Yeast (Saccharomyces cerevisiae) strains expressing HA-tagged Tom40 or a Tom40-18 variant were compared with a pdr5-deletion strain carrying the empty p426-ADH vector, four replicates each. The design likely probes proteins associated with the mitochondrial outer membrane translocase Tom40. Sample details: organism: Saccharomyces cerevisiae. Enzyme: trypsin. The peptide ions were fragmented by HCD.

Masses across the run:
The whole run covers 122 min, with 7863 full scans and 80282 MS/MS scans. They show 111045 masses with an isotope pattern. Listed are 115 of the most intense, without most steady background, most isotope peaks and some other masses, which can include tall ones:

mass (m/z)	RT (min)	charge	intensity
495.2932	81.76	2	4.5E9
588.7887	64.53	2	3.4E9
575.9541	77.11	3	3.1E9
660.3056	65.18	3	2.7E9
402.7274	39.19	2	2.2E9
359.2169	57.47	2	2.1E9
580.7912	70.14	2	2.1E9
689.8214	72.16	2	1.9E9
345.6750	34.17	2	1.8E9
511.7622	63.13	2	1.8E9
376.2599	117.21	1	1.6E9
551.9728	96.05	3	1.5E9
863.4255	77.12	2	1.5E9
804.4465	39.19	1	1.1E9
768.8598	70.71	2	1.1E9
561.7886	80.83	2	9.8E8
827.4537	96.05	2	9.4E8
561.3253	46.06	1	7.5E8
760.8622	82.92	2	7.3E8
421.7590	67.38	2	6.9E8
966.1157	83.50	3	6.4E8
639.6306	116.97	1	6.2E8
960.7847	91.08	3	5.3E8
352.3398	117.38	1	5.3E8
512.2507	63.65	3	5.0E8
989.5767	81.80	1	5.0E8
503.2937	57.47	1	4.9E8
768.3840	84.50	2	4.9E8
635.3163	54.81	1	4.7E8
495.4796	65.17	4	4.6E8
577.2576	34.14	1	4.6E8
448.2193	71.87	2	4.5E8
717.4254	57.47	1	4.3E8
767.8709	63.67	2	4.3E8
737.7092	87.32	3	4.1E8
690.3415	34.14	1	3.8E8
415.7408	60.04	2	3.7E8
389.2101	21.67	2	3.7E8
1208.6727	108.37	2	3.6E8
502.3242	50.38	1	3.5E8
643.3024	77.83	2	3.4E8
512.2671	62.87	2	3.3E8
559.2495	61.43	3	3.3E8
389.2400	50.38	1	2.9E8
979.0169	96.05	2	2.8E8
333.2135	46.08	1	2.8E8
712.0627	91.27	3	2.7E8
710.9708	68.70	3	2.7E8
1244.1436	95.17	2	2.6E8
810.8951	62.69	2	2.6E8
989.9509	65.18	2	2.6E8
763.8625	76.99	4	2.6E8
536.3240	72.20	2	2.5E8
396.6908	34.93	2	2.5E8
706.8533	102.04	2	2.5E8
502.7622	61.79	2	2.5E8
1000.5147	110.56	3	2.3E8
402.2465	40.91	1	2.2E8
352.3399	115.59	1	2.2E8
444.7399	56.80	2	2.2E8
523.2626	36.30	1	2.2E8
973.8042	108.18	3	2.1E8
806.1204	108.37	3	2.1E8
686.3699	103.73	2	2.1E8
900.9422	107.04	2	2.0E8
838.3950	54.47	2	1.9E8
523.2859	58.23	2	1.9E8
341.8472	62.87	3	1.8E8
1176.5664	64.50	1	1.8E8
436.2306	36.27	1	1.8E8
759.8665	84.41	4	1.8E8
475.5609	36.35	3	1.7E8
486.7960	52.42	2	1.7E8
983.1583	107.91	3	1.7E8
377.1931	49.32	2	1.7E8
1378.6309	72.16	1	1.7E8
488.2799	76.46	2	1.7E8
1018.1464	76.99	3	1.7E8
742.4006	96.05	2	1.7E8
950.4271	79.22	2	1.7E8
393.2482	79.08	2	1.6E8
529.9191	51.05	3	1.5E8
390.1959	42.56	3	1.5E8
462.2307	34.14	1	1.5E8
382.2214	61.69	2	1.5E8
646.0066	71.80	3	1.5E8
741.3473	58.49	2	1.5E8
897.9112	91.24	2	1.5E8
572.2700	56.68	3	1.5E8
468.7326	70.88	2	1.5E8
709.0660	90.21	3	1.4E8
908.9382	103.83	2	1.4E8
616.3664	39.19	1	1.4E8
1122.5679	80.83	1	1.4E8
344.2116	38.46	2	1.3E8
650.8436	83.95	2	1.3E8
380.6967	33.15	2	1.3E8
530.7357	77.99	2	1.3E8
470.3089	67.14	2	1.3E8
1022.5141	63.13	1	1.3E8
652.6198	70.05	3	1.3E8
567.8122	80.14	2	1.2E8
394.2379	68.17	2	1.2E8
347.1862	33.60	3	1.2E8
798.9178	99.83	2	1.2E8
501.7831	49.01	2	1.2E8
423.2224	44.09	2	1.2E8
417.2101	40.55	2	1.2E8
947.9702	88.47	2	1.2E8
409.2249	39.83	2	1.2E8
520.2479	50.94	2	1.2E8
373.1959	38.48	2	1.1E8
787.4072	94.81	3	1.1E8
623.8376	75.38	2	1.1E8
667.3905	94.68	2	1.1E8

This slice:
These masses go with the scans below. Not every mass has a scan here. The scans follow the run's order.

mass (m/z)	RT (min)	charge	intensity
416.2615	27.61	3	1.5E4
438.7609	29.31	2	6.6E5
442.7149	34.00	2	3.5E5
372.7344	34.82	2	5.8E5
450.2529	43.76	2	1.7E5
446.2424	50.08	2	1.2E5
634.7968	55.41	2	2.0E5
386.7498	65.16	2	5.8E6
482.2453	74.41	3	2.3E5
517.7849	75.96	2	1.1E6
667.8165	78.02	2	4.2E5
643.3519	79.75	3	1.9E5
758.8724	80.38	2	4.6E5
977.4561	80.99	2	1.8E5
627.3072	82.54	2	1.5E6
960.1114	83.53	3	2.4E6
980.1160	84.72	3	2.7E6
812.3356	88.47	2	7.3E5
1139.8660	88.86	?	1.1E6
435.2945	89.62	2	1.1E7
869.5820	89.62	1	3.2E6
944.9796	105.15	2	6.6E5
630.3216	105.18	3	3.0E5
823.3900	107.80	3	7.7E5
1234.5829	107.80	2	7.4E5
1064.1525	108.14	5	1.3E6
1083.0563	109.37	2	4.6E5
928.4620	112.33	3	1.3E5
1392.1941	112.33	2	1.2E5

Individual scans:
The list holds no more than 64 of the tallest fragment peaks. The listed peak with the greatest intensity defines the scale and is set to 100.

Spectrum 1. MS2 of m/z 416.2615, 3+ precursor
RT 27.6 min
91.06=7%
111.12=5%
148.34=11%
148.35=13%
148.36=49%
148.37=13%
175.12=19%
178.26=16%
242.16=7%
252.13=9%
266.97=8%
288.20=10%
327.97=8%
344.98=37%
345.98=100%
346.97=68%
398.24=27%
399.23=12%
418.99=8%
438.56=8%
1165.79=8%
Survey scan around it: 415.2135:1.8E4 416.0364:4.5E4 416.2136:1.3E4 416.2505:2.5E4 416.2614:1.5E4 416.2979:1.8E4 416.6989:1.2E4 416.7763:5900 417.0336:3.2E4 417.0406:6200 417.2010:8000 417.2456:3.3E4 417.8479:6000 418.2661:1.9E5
Assignment: none found

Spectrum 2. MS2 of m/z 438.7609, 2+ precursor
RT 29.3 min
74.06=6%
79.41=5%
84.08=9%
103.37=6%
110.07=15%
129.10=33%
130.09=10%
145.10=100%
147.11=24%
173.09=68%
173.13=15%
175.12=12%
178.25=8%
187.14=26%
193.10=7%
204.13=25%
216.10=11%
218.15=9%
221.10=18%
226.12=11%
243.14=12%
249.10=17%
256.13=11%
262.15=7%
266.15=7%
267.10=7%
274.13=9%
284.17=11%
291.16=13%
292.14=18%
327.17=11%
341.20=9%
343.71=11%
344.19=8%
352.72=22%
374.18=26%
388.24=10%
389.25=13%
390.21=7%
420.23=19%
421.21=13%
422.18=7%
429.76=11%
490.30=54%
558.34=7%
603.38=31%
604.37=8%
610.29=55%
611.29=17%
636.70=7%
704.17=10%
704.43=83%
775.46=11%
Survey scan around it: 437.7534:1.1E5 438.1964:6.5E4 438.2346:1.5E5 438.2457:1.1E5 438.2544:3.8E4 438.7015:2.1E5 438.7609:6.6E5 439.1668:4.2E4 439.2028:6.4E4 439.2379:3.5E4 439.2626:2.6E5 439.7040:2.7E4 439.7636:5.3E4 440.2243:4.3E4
Assignment: TATITNKK (near certain, 99%)
Marked peaks: y1 = 147.11; y3 = 389.25; y4 = 490.30; y5 = 603.38; y6 = 704.43; y6++ = 352.72; y7 = 775.46; y7++ = 388.24; b2 = 173.09; y1-H2O = 129.10; y1-NH3 = 130.09; y6-H2O++ = 343.71; b3-H2O = 256.13; a1 = 74.06; a2 = 145.10; parent-H2O++ = 429.76; internal-TN = 216.10; internal-NK = 243.14; internal-TNK = 344.19; immonium K-NH3 = 84.08

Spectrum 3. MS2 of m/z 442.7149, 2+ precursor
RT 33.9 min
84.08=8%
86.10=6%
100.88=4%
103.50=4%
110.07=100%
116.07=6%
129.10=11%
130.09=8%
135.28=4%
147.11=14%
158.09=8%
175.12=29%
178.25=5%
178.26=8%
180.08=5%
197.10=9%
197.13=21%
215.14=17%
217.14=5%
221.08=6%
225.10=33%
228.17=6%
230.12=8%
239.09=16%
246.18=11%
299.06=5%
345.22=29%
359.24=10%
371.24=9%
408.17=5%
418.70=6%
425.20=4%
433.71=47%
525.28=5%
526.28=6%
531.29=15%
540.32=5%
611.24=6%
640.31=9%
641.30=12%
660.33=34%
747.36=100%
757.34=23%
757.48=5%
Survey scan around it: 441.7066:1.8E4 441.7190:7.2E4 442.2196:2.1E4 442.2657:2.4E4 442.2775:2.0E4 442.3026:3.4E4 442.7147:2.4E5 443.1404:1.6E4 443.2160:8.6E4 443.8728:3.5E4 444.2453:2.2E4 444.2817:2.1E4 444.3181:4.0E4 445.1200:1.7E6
Assignment: HSEADAVR (near certain, 99%)
Marked peaks: y1 = 175.12; y3 = 345.22; y5 = 531.29; y6 = 660.33; y7 = 747.36; b2 = 225.10; b6 = 611.24; y1-NH3 = 158.09; a2 = 197.10; parent-H2O++ = 433.71; immonium H = 110.07

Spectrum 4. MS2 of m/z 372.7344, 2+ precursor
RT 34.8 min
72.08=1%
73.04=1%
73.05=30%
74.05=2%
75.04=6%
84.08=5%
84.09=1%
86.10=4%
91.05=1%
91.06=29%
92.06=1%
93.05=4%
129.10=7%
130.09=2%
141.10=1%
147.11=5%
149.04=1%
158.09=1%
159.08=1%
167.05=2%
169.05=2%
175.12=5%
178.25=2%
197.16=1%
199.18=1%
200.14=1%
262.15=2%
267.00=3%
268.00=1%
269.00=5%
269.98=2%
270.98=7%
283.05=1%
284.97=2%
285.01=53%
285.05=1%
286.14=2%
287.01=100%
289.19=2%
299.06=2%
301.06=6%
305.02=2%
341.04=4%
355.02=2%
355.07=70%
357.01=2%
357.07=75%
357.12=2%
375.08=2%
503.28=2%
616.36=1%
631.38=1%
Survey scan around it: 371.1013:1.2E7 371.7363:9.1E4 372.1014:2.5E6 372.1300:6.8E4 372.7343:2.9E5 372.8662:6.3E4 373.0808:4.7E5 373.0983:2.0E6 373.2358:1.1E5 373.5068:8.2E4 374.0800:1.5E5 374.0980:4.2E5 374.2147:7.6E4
Assignment: KIVDAAK (very likely, 90%)
Marked peaks: y1 = 147.11; y3 = 289.19; y5 = 503.28; y6 = 616.36; y1-H2O = 129.10; y1-NH3 = 130.09; y2-H2O = 200.14; immonium V = 72.08; immonium K-NH3 = 84.08; immonium L/I = 86.10

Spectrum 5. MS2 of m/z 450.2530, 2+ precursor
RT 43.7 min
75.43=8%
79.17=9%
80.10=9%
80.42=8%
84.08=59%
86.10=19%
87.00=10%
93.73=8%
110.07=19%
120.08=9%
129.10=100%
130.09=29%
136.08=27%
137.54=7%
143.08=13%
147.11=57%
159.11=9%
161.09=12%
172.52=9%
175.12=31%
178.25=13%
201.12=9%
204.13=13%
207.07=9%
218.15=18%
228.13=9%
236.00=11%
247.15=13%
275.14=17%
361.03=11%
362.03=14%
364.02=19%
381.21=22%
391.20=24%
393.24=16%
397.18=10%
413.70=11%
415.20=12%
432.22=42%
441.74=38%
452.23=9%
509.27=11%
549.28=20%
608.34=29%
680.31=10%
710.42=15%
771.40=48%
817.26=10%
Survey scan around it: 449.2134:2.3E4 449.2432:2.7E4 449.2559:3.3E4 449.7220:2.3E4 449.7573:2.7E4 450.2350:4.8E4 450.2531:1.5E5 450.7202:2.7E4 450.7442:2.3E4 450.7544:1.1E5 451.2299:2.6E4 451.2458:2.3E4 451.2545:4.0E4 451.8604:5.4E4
Assignment: KYVQYAK (near certain, 99%)
Marked peaks: y1 = 147.11; y2 = 218.15; y3 = 381.21; y4 = 509.27; y5 = 608.34; y6 = 771.40; y1-H2O = 129.10; y1-NH3 = 130.09; y2-NH3 = 201.12; b2-NH3 = 275.14; parent-NH3++ = 441.74; immonium K-NH3 = 84.08; immonium Y = 136.08

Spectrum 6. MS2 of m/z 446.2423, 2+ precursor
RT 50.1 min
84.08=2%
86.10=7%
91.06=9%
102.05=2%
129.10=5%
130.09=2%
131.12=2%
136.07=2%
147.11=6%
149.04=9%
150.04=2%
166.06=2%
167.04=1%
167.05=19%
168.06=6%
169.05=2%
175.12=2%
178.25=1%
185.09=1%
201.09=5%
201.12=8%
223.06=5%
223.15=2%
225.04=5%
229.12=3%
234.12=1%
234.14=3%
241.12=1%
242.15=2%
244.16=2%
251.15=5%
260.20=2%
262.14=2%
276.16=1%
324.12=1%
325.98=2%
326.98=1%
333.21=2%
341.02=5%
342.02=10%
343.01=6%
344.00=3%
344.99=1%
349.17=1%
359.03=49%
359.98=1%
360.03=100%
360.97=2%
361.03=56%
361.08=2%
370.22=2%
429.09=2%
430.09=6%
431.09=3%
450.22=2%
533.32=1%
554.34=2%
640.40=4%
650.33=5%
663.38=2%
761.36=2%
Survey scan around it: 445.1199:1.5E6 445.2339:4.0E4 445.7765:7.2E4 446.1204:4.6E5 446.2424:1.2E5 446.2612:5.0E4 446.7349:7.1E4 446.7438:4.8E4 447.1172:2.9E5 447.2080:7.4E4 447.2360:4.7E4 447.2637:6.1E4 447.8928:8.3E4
Assignment: LQSITSDK (likely, 80%)
Marked peaks: y1 = 147.11; y2 = 262.14; y3 = 349.17; y4 = 450.22; y6 = 650.33; b2 = 242.15; y1-H2O = 129.10; y1-NH3 = 130.09; y7-NH3 = 761.36; immonium K-NH3 = 84.08; immonium L/I = 86.10

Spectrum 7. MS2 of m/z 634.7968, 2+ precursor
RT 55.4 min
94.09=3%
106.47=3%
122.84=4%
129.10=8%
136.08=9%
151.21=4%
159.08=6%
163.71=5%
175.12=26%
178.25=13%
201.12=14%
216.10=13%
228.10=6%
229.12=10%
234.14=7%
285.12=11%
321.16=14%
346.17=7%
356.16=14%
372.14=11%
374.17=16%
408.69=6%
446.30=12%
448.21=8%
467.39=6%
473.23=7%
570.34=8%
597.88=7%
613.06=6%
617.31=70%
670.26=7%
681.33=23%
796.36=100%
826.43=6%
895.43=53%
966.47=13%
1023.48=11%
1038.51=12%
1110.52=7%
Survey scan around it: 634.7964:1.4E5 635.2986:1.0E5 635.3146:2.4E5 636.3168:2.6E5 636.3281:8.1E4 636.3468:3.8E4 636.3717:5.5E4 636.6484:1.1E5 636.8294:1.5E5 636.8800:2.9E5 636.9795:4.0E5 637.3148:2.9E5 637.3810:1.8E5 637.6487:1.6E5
Assignment: ASSGAVN[Deamidated]GTSFNR (near certain, 98%)
Marked peaks: y1 = 175.12; y6 = 681.33; y7 = 796.36; y8 = 895.43; y8++ = 448.21; y9 = 966.47; y10 = 1023.48; y11 = 1110.52; b2 = 159.08; b5 = 374.17; b6 = 473.23; b3-H2O = 228.10; b4-H2O = 285.12; b5-H2O = 356.16; a5 = 346.17; internal-SGA = 216.10

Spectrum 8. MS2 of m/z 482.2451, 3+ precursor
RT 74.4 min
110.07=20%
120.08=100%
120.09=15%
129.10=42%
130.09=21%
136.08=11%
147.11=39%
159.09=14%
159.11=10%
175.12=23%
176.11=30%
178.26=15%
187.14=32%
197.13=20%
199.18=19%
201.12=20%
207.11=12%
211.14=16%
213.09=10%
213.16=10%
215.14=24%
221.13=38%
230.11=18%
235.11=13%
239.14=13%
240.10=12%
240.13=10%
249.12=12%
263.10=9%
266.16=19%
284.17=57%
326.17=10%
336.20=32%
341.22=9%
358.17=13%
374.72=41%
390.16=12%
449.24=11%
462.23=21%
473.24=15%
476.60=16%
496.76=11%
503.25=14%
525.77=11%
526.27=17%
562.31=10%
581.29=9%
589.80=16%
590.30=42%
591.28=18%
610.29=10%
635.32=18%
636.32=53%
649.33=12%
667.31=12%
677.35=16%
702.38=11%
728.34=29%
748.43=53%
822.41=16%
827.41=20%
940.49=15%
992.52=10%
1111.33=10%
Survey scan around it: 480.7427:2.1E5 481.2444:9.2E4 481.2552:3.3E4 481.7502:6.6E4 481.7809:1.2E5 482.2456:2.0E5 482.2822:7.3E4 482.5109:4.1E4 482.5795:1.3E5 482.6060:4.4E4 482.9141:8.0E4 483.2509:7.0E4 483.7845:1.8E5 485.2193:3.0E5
Assignment: FTQQIVHEWEK (near certain, 99%)
Marked peaks: y1 = 147.11; y3 = 462.23; y4 = 591.28; y5 = 728.34; y6 = 827.41; y7 = 940.49; y10++ = 649.33; b2 = 249.12; y1-H2O = 129.10; y1-NH3 = 130.09; y8-H2O++ = 525.77; y8-NH3++ = 526.27; y9-H2O++ = 589.80; y9-NH3++ = 590.30; a2 = 221.13; internal-QIV = 341.22; internal-TQQ = 358.17; immonium H = 110.07; immonium F = 120.08; immonium W = 159.09

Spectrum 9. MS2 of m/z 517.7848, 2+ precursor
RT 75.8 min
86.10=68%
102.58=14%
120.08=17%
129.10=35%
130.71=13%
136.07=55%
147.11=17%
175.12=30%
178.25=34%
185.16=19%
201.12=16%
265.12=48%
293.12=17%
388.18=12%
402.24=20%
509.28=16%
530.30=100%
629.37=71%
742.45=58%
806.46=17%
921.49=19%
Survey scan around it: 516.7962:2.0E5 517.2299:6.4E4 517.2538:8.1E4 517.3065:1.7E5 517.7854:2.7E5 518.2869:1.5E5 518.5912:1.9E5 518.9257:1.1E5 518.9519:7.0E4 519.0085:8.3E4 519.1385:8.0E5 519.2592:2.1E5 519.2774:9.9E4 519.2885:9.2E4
Assignment: EYLVQNLR (very likely, 95%)
Marked peaks: y1 = 175.12; y3 = 402.24; y4 = 530.30; y5 = 629.37; y6 = 742.45; b2 = 293.12; b3-H2O = 388.18; a2 = 265.12; immonium L/I = 86.10; immonium Y = 136.07

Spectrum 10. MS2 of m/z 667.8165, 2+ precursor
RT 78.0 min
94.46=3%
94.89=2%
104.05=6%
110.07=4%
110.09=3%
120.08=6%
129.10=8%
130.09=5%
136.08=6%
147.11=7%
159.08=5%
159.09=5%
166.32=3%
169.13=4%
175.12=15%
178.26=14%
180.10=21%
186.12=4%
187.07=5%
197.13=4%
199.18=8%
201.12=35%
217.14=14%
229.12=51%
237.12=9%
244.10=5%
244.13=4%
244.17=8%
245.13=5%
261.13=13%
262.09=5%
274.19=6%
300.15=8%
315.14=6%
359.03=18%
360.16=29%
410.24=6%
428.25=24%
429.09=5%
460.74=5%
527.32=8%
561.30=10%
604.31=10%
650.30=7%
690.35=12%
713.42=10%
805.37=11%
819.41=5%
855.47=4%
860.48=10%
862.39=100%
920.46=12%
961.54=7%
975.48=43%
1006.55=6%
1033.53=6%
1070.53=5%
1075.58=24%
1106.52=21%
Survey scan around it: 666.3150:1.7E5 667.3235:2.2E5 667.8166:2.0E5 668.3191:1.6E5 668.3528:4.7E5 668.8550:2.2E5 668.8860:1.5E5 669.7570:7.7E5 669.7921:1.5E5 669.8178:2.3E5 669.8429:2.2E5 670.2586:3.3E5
Assignment: DIMIGDEASEVR (near certain, 99%)
Marked peaks: y1 = 175.12; y2 = 274.19; y5 = 561.30; y6 = 690.35; y7 = 805.37; y8 = 862.39; y9 = 975.48; y10 = 1106.52; b2 = 229.12; b3 = 360.16; a2 = 201.12; internal-AS = 159.08; internal-IM-CO = 217.14; internal-IM = 245.13; immonium M = 104.05

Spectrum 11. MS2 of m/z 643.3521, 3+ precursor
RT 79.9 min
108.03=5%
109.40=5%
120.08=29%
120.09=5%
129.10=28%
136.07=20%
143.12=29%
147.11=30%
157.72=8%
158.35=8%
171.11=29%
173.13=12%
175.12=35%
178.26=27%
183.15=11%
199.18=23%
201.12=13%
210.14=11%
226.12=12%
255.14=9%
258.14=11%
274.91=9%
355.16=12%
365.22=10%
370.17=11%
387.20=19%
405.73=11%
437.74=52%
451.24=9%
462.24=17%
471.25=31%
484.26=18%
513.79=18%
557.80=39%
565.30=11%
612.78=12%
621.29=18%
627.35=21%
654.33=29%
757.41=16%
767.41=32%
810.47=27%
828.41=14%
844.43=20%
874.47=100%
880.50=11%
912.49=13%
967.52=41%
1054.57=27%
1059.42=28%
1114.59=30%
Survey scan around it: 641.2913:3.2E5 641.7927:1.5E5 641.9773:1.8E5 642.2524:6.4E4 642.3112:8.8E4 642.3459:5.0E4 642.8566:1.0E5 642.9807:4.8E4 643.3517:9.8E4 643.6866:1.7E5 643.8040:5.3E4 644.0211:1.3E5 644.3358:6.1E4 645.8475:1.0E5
Assignment: KKEEEISPIPQELLM[Oxidation]K (very likely, 90%)
Marked peaks: y1 = 147.11; y7 = 874.47; y7++ = 437.74; b2++ = 129.10; b4++ = 258.14; b6 = 757.41; b7 = 844.43; b8++ = 471.25; b9 = 1054.57; y7-CH4SO = 810.47; y7-CH4SO++ = 405.73; b8-H2O++ = 462.24
Likely also present: AVFSLLNHAANK, 2+, precursor 642.86. Ions: b2 = 171.11; y6 = 654.33; y7 = 767.41; y9 = 967.52; y10 = 1114.59

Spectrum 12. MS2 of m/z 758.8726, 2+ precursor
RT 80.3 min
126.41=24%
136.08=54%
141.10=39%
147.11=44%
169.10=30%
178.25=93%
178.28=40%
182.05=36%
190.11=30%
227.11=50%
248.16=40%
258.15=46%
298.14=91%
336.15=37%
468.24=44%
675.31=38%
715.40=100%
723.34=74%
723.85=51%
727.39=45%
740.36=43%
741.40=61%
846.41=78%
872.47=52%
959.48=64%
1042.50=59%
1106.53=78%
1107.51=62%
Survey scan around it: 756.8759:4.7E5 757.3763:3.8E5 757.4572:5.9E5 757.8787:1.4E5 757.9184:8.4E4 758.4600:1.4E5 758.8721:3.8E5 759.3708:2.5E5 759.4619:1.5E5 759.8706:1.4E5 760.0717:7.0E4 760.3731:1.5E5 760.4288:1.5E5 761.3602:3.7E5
Assignment: APEIM[Oxidation]LSYQGYTK (near certain, 99%)
Marked peaks: y1 = 147.11; y2 = 248.16; y4 = 468.24; y7 = 846.41; y8 = 959.48; y12++ = 723.34; b2 = 169.10; b3 = 298.14; b10 = 1106.53; b7-H2O = 740.36; a2 = 141.10; immonium Y = 136.08

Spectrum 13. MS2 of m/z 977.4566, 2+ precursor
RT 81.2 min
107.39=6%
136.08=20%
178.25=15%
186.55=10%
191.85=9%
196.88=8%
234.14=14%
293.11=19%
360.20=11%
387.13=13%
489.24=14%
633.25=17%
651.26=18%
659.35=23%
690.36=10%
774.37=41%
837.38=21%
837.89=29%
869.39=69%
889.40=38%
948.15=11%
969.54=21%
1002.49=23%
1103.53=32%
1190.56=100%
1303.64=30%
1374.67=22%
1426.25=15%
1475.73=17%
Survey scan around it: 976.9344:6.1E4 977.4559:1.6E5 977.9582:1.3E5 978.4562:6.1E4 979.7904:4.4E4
Assignment: GEYETAISTLN[Deamidated]DAVEQGR (near certain, 99%)
Marked peaks: y3 = 360.20; y4 = 489.24; y6 = 659.35; y7 = 774.37; y8 = 889.40; y9 = 1002.49; y10 = 1103.53; y11 = 1190.56; y12 = 1303.64; y13 = 1374.67; y14 = 1475.73; b6 = 651.26; b6-H2O = 633.25; internal-EY = 293.11; immonium Y = 136.08

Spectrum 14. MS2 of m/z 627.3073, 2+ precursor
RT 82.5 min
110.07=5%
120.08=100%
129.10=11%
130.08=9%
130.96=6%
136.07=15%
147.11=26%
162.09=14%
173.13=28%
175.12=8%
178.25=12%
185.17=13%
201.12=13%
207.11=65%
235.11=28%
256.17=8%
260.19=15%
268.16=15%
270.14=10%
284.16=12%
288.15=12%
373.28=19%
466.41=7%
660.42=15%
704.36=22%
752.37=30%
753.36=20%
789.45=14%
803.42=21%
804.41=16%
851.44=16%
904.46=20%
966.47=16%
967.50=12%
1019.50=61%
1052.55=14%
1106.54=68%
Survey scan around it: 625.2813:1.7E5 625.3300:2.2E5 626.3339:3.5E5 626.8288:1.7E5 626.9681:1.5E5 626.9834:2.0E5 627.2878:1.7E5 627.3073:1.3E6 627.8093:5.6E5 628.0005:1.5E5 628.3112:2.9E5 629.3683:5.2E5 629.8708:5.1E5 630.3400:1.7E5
Assignment: FSDDEC[+71.0371]ILIK (very likely, 90%)
Marked peaks: y1 = 147.11; y2 = 260.19; y3 = 373.28; y5 = 660.42; y6 = 789.45; y7 = 904.46; y8 = 1019.50; y9 = 1106.54; b2 = 235.11; y1-H2O = 129.10; y1-NH3 = 130.08; a2 = 207.11; immonium F = 120.08

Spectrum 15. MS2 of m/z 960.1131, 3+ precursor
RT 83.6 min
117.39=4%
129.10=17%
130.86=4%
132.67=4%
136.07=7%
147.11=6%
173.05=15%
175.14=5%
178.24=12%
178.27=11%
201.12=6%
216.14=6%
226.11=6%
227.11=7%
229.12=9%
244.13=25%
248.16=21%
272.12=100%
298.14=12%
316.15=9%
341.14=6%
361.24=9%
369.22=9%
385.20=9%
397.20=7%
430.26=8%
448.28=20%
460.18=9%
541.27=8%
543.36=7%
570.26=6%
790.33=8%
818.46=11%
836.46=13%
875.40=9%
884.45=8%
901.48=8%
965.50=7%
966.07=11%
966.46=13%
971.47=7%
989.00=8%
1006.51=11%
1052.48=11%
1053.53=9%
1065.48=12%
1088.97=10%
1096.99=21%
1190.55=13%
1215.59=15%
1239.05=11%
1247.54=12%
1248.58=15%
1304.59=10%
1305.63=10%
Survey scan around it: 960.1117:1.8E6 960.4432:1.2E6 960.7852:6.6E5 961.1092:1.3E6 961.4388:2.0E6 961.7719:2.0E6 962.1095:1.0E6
Assignment: no peptide assigned

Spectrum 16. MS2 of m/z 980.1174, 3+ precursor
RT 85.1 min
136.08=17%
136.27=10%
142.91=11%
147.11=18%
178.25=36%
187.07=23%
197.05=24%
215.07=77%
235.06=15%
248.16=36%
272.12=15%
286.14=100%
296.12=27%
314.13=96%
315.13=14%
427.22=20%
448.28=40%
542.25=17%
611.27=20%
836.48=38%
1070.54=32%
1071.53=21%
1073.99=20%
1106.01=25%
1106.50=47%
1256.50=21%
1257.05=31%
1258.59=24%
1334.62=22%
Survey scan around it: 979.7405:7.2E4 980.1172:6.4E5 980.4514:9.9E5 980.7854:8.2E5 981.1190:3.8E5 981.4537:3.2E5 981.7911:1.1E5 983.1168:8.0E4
Assignment: [Acetyl]-DGVLDSVTDQDSKDSTYSM[Oxidation]SSTLSLTK (toss-up, 40%)
Marked peaks: y1 = 147.11; y2 = 248.16; y4 = 448.28; y8 = 836.48; y10 = 1070.54; y12 = 1334.62; y20++ = 1106.01; b2 = 215.07; b3 = 314.13; b4 = 427.22; b5 = 542.25; b2-H2O = 197.05; b3-H2O = 296.12; b6-H2O = 611.27; a2 = 187.07; a3 = 286.14; immonium Y = 136.08

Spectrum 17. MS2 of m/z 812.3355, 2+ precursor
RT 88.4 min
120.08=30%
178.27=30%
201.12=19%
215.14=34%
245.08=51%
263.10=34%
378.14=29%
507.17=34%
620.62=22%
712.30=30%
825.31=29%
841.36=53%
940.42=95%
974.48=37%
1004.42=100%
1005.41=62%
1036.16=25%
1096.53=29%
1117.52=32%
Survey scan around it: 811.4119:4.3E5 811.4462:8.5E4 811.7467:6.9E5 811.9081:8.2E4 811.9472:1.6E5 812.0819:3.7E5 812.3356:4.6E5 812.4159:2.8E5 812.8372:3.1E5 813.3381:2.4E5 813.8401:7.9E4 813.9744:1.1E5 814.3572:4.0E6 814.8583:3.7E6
Assignment: FDDEIYENFM[Oxidation]ER (very likely, 90%)
Marked peaks: y5 = 712.30; y6 = 841.36; y7 = 1004.42; b2 = 263.10; b4 = 507.17; y7-CH4SO = 940.42; immonium F = 120.08

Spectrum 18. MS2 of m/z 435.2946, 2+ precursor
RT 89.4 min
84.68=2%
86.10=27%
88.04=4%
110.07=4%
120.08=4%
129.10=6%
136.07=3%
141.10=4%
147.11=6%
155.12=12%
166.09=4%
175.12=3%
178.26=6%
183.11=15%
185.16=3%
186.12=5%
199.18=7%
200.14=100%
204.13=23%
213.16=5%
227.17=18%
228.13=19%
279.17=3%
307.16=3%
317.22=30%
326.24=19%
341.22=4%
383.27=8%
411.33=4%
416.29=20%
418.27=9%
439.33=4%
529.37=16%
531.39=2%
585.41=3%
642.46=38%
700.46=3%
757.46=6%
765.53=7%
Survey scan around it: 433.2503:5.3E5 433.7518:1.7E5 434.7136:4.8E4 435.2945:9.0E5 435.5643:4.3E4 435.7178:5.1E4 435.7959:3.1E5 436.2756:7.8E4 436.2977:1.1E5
Assignment: NILIVIGK (near certain, 99%)
Marked peaks: y1 = 147.11; y2 = 204.13; y3 = 317.22; y4 = 416.29; y5 = 529.37; y6 = 642.46; b2 = 228.13; b3 = 341.22; y2-H2O = 186.12; a2 = 200.14; internal-IV-CO = 185.16; internal-IL-CO = 199.18; internal-IV = 213.16; internal-IL = 227.17; internal-LIV = 326.24; internal-IVIG = 383.27; immonium L/I = 86.10

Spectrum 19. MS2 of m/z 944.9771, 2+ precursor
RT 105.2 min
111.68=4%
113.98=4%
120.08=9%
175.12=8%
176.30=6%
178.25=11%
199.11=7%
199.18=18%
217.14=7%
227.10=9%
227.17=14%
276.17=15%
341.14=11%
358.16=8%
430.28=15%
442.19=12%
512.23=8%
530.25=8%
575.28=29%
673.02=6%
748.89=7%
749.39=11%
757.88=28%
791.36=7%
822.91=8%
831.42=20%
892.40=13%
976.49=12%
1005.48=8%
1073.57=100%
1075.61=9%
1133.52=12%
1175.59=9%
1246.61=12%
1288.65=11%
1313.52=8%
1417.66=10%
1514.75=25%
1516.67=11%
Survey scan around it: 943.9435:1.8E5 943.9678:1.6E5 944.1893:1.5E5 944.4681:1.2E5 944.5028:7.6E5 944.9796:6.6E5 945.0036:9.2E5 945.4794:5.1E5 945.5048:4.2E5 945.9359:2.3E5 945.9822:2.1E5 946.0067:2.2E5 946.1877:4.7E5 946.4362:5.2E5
Assignment: TAIEDILQITTDPSDTR (near certain, 99%)
Marked peaks: y1 = 175.12; y2 = 276.17; y5 = 575.28; y7 = 791.36; y8 = 892.40; y9 = 1005.48; y10 = 1133.52; y11 = 1246.61; b5 = 530.25; b5-H2O = 512.23; internal-IED = 358.16

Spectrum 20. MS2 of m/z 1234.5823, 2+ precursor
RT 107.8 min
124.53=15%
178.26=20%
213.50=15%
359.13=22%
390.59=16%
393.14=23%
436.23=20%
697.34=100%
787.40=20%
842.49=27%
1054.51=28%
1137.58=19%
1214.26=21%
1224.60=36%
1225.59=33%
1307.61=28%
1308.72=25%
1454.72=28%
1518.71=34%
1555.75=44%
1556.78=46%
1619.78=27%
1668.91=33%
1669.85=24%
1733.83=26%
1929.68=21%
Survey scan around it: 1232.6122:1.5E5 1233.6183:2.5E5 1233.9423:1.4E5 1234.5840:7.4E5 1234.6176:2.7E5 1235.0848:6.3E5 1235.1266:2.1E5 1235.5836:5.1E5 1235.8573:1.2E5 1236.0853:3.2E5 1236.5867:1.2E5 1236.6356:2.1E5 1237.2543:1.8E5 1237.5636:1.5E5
Assignment: YNDELTLTFM[Oxidation]SNNLVGGFFNR (very likely, 90%)
Marked peaks: y3 = 436.23; y6 = 697.34; y10 = 1137.58; y11 = 1224.60; y13 = 1518.71; y14 = 1619.78; b3 = 393.14; y13-CH4SO = 1454.72; parent-H2O++ = 1225.59

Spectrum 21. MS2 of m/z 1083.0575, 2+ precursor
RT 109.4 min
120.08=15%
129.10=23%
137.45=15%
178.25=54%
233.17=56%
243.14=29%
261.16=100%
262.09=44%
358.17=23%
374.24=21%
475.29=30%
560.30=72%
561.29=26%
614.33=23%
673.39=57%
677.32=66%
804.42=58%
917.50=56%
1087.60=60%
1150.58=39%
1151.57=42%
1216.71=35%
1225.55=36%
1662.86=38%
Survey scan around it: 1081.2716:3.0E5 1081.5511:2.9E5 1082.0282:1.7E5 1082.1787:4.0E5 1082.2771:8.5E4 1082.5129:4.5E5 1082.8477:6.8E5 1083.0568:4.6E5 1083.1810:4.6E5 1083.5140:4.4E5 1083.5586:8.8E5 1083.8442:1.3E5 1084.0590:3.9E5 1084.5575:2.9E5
Assignment: LFLEDETTEGIIMLGEIGGK (very likely, 90%)
Marked peaks: y6 = 560.30; y7 = 673.39; y8 = 804.42; y9 = 917.50; y11 = 1087.60; b2 = 261.16; b3 = 374.24; b15 = 1662.86; y1-H2O = 129.10; a2 = 233.17; immonium F = 120.08

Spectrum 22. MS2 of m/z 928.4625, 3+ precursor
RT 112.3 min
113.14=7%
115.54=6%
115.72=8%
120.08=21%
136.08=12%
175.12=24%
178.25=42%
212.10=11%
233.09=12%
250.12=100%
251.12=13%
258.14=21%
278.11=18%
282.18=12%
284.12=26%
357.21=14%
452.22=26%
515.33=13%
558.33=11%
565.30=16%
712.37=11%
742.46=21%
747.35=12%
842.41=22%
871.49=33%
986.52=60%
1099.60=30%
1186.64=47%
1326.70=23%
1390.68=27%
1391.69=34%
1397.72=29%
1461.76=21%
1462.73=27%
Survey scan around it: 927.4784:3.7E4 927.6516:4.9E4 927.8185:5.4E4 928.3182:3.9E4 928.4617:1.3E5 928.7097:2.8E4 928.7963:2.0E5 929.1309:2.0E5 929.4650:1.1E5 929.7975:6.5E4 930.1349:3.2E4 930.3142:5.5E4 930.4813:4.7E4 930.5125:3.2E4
Assignment: NYPDAPAIFFSVAGM[Oxidation]SIDENLNLLR (very likely, 90%)
Marked peaks: y1 = 175.12; y4 = 515.33; y6 = 742.46; y7 = 871.49; y8 = 986.52; y9 = 1099.60; y10 = 1186.64; y12 = 1390.68; y13 = 1461.76; b2 = 278.11; b8 = 842.41; y12-CH4SO = 1326.70; a2 = 250.12; internal-SVA = 258.14; internal-PAI = 282.18; internal-PDA = 284.12; internal-PDAPA = 452.22; internal-PDAPAI = 565.30; immonium F = 120.08; immonium Y = 136.08; y12 isotope = 1391.69

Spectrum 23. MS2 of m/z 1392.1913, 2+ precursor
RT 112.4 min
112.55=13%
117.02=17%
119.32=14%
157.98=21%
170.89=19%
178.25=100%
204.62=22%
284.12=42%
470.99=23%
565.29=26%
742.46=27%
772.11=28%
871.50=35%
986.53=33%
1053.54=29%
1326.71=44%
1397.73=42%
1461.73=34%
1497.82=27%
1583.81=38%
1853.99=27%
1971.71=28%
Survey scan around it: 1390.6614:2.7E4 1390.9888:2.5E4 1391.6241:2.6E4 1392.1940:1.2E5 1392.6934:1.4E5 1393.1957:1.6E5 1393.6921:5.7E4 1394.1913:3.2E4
Same neutral mass as scan 22, at another charge and at about the same time. Recurring here: that scan's y6, y7, y8 and y13.
Assignment: NYPDAPAIFFSVAGM[Oxidation]SIDENLNLLR (toss-up, 60%)
Marked peaks: y6 = 742.46; y7 = 871.50; y8 = 986.53; y13 = 1461.73; y12-CH4SO = 1326.71; y13-CH4SO = 1397.73

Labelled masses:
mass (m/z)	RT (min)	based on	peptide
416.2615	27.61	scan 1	unknown
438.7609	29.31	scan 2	TATITNKK
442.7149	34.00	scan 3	HSEADAVR
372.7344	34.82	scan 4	KIVDAAK
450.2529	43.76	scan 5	KYVQYAK
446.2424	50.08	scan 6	LQSITSDK (uncertain)
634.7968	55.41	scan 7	ASSGAVN[Deamidated]GTSFNR
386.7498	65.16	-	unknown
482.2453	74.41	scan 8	FTQQIVHEWEK
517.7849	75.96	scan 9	EYLVQNLR
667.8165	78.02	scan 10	DIMIGDEASEVR
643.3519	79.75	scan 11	KKEEEISPIPQELLM[Oxidation]K
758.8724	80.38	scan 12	APEIM[Oxidation]LSYQGYTK
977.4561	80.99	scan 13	GEYETAISTLN[Deamidated]DAVEQGR
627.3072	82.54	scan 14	FSDDEC[+71.0371]ILIK
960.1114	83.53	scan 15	unknown
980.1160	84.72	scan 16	[Acetyl]-DGVLDSVTDQDSKDSTYSM[Oxidation]SSTLSLTK (only a guess)
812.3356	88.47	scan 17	FDDEIYENFM[Oxidation]ER
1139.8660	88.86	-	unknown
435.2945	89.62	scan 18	NILIVIGK
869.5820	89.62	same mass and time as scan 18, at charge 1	NILIVIGK
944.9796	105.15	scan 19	TAIEDILQITTDPSDTR
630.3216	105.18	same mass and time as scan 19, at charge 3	TAIEDILQITTDPSDTR
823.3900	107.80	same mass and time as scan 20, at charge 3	YNDELTLTFM[Oxidation]SNNLVGGFFNR
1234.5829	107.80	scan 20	YNDELTLTFM[Oxidation]SNNLVGGFFNR
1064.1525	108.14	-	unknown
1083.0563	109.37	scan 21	LFLEDETTEGIIMLGEIGGK
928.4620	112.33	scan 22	NYPDAPAIFFSVAGM[Oxidation]SIDENLNLLR
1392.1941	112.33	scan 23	NYPDAPAIFFSVAGM[Oxidation]SIDENLNLLR (uncertain)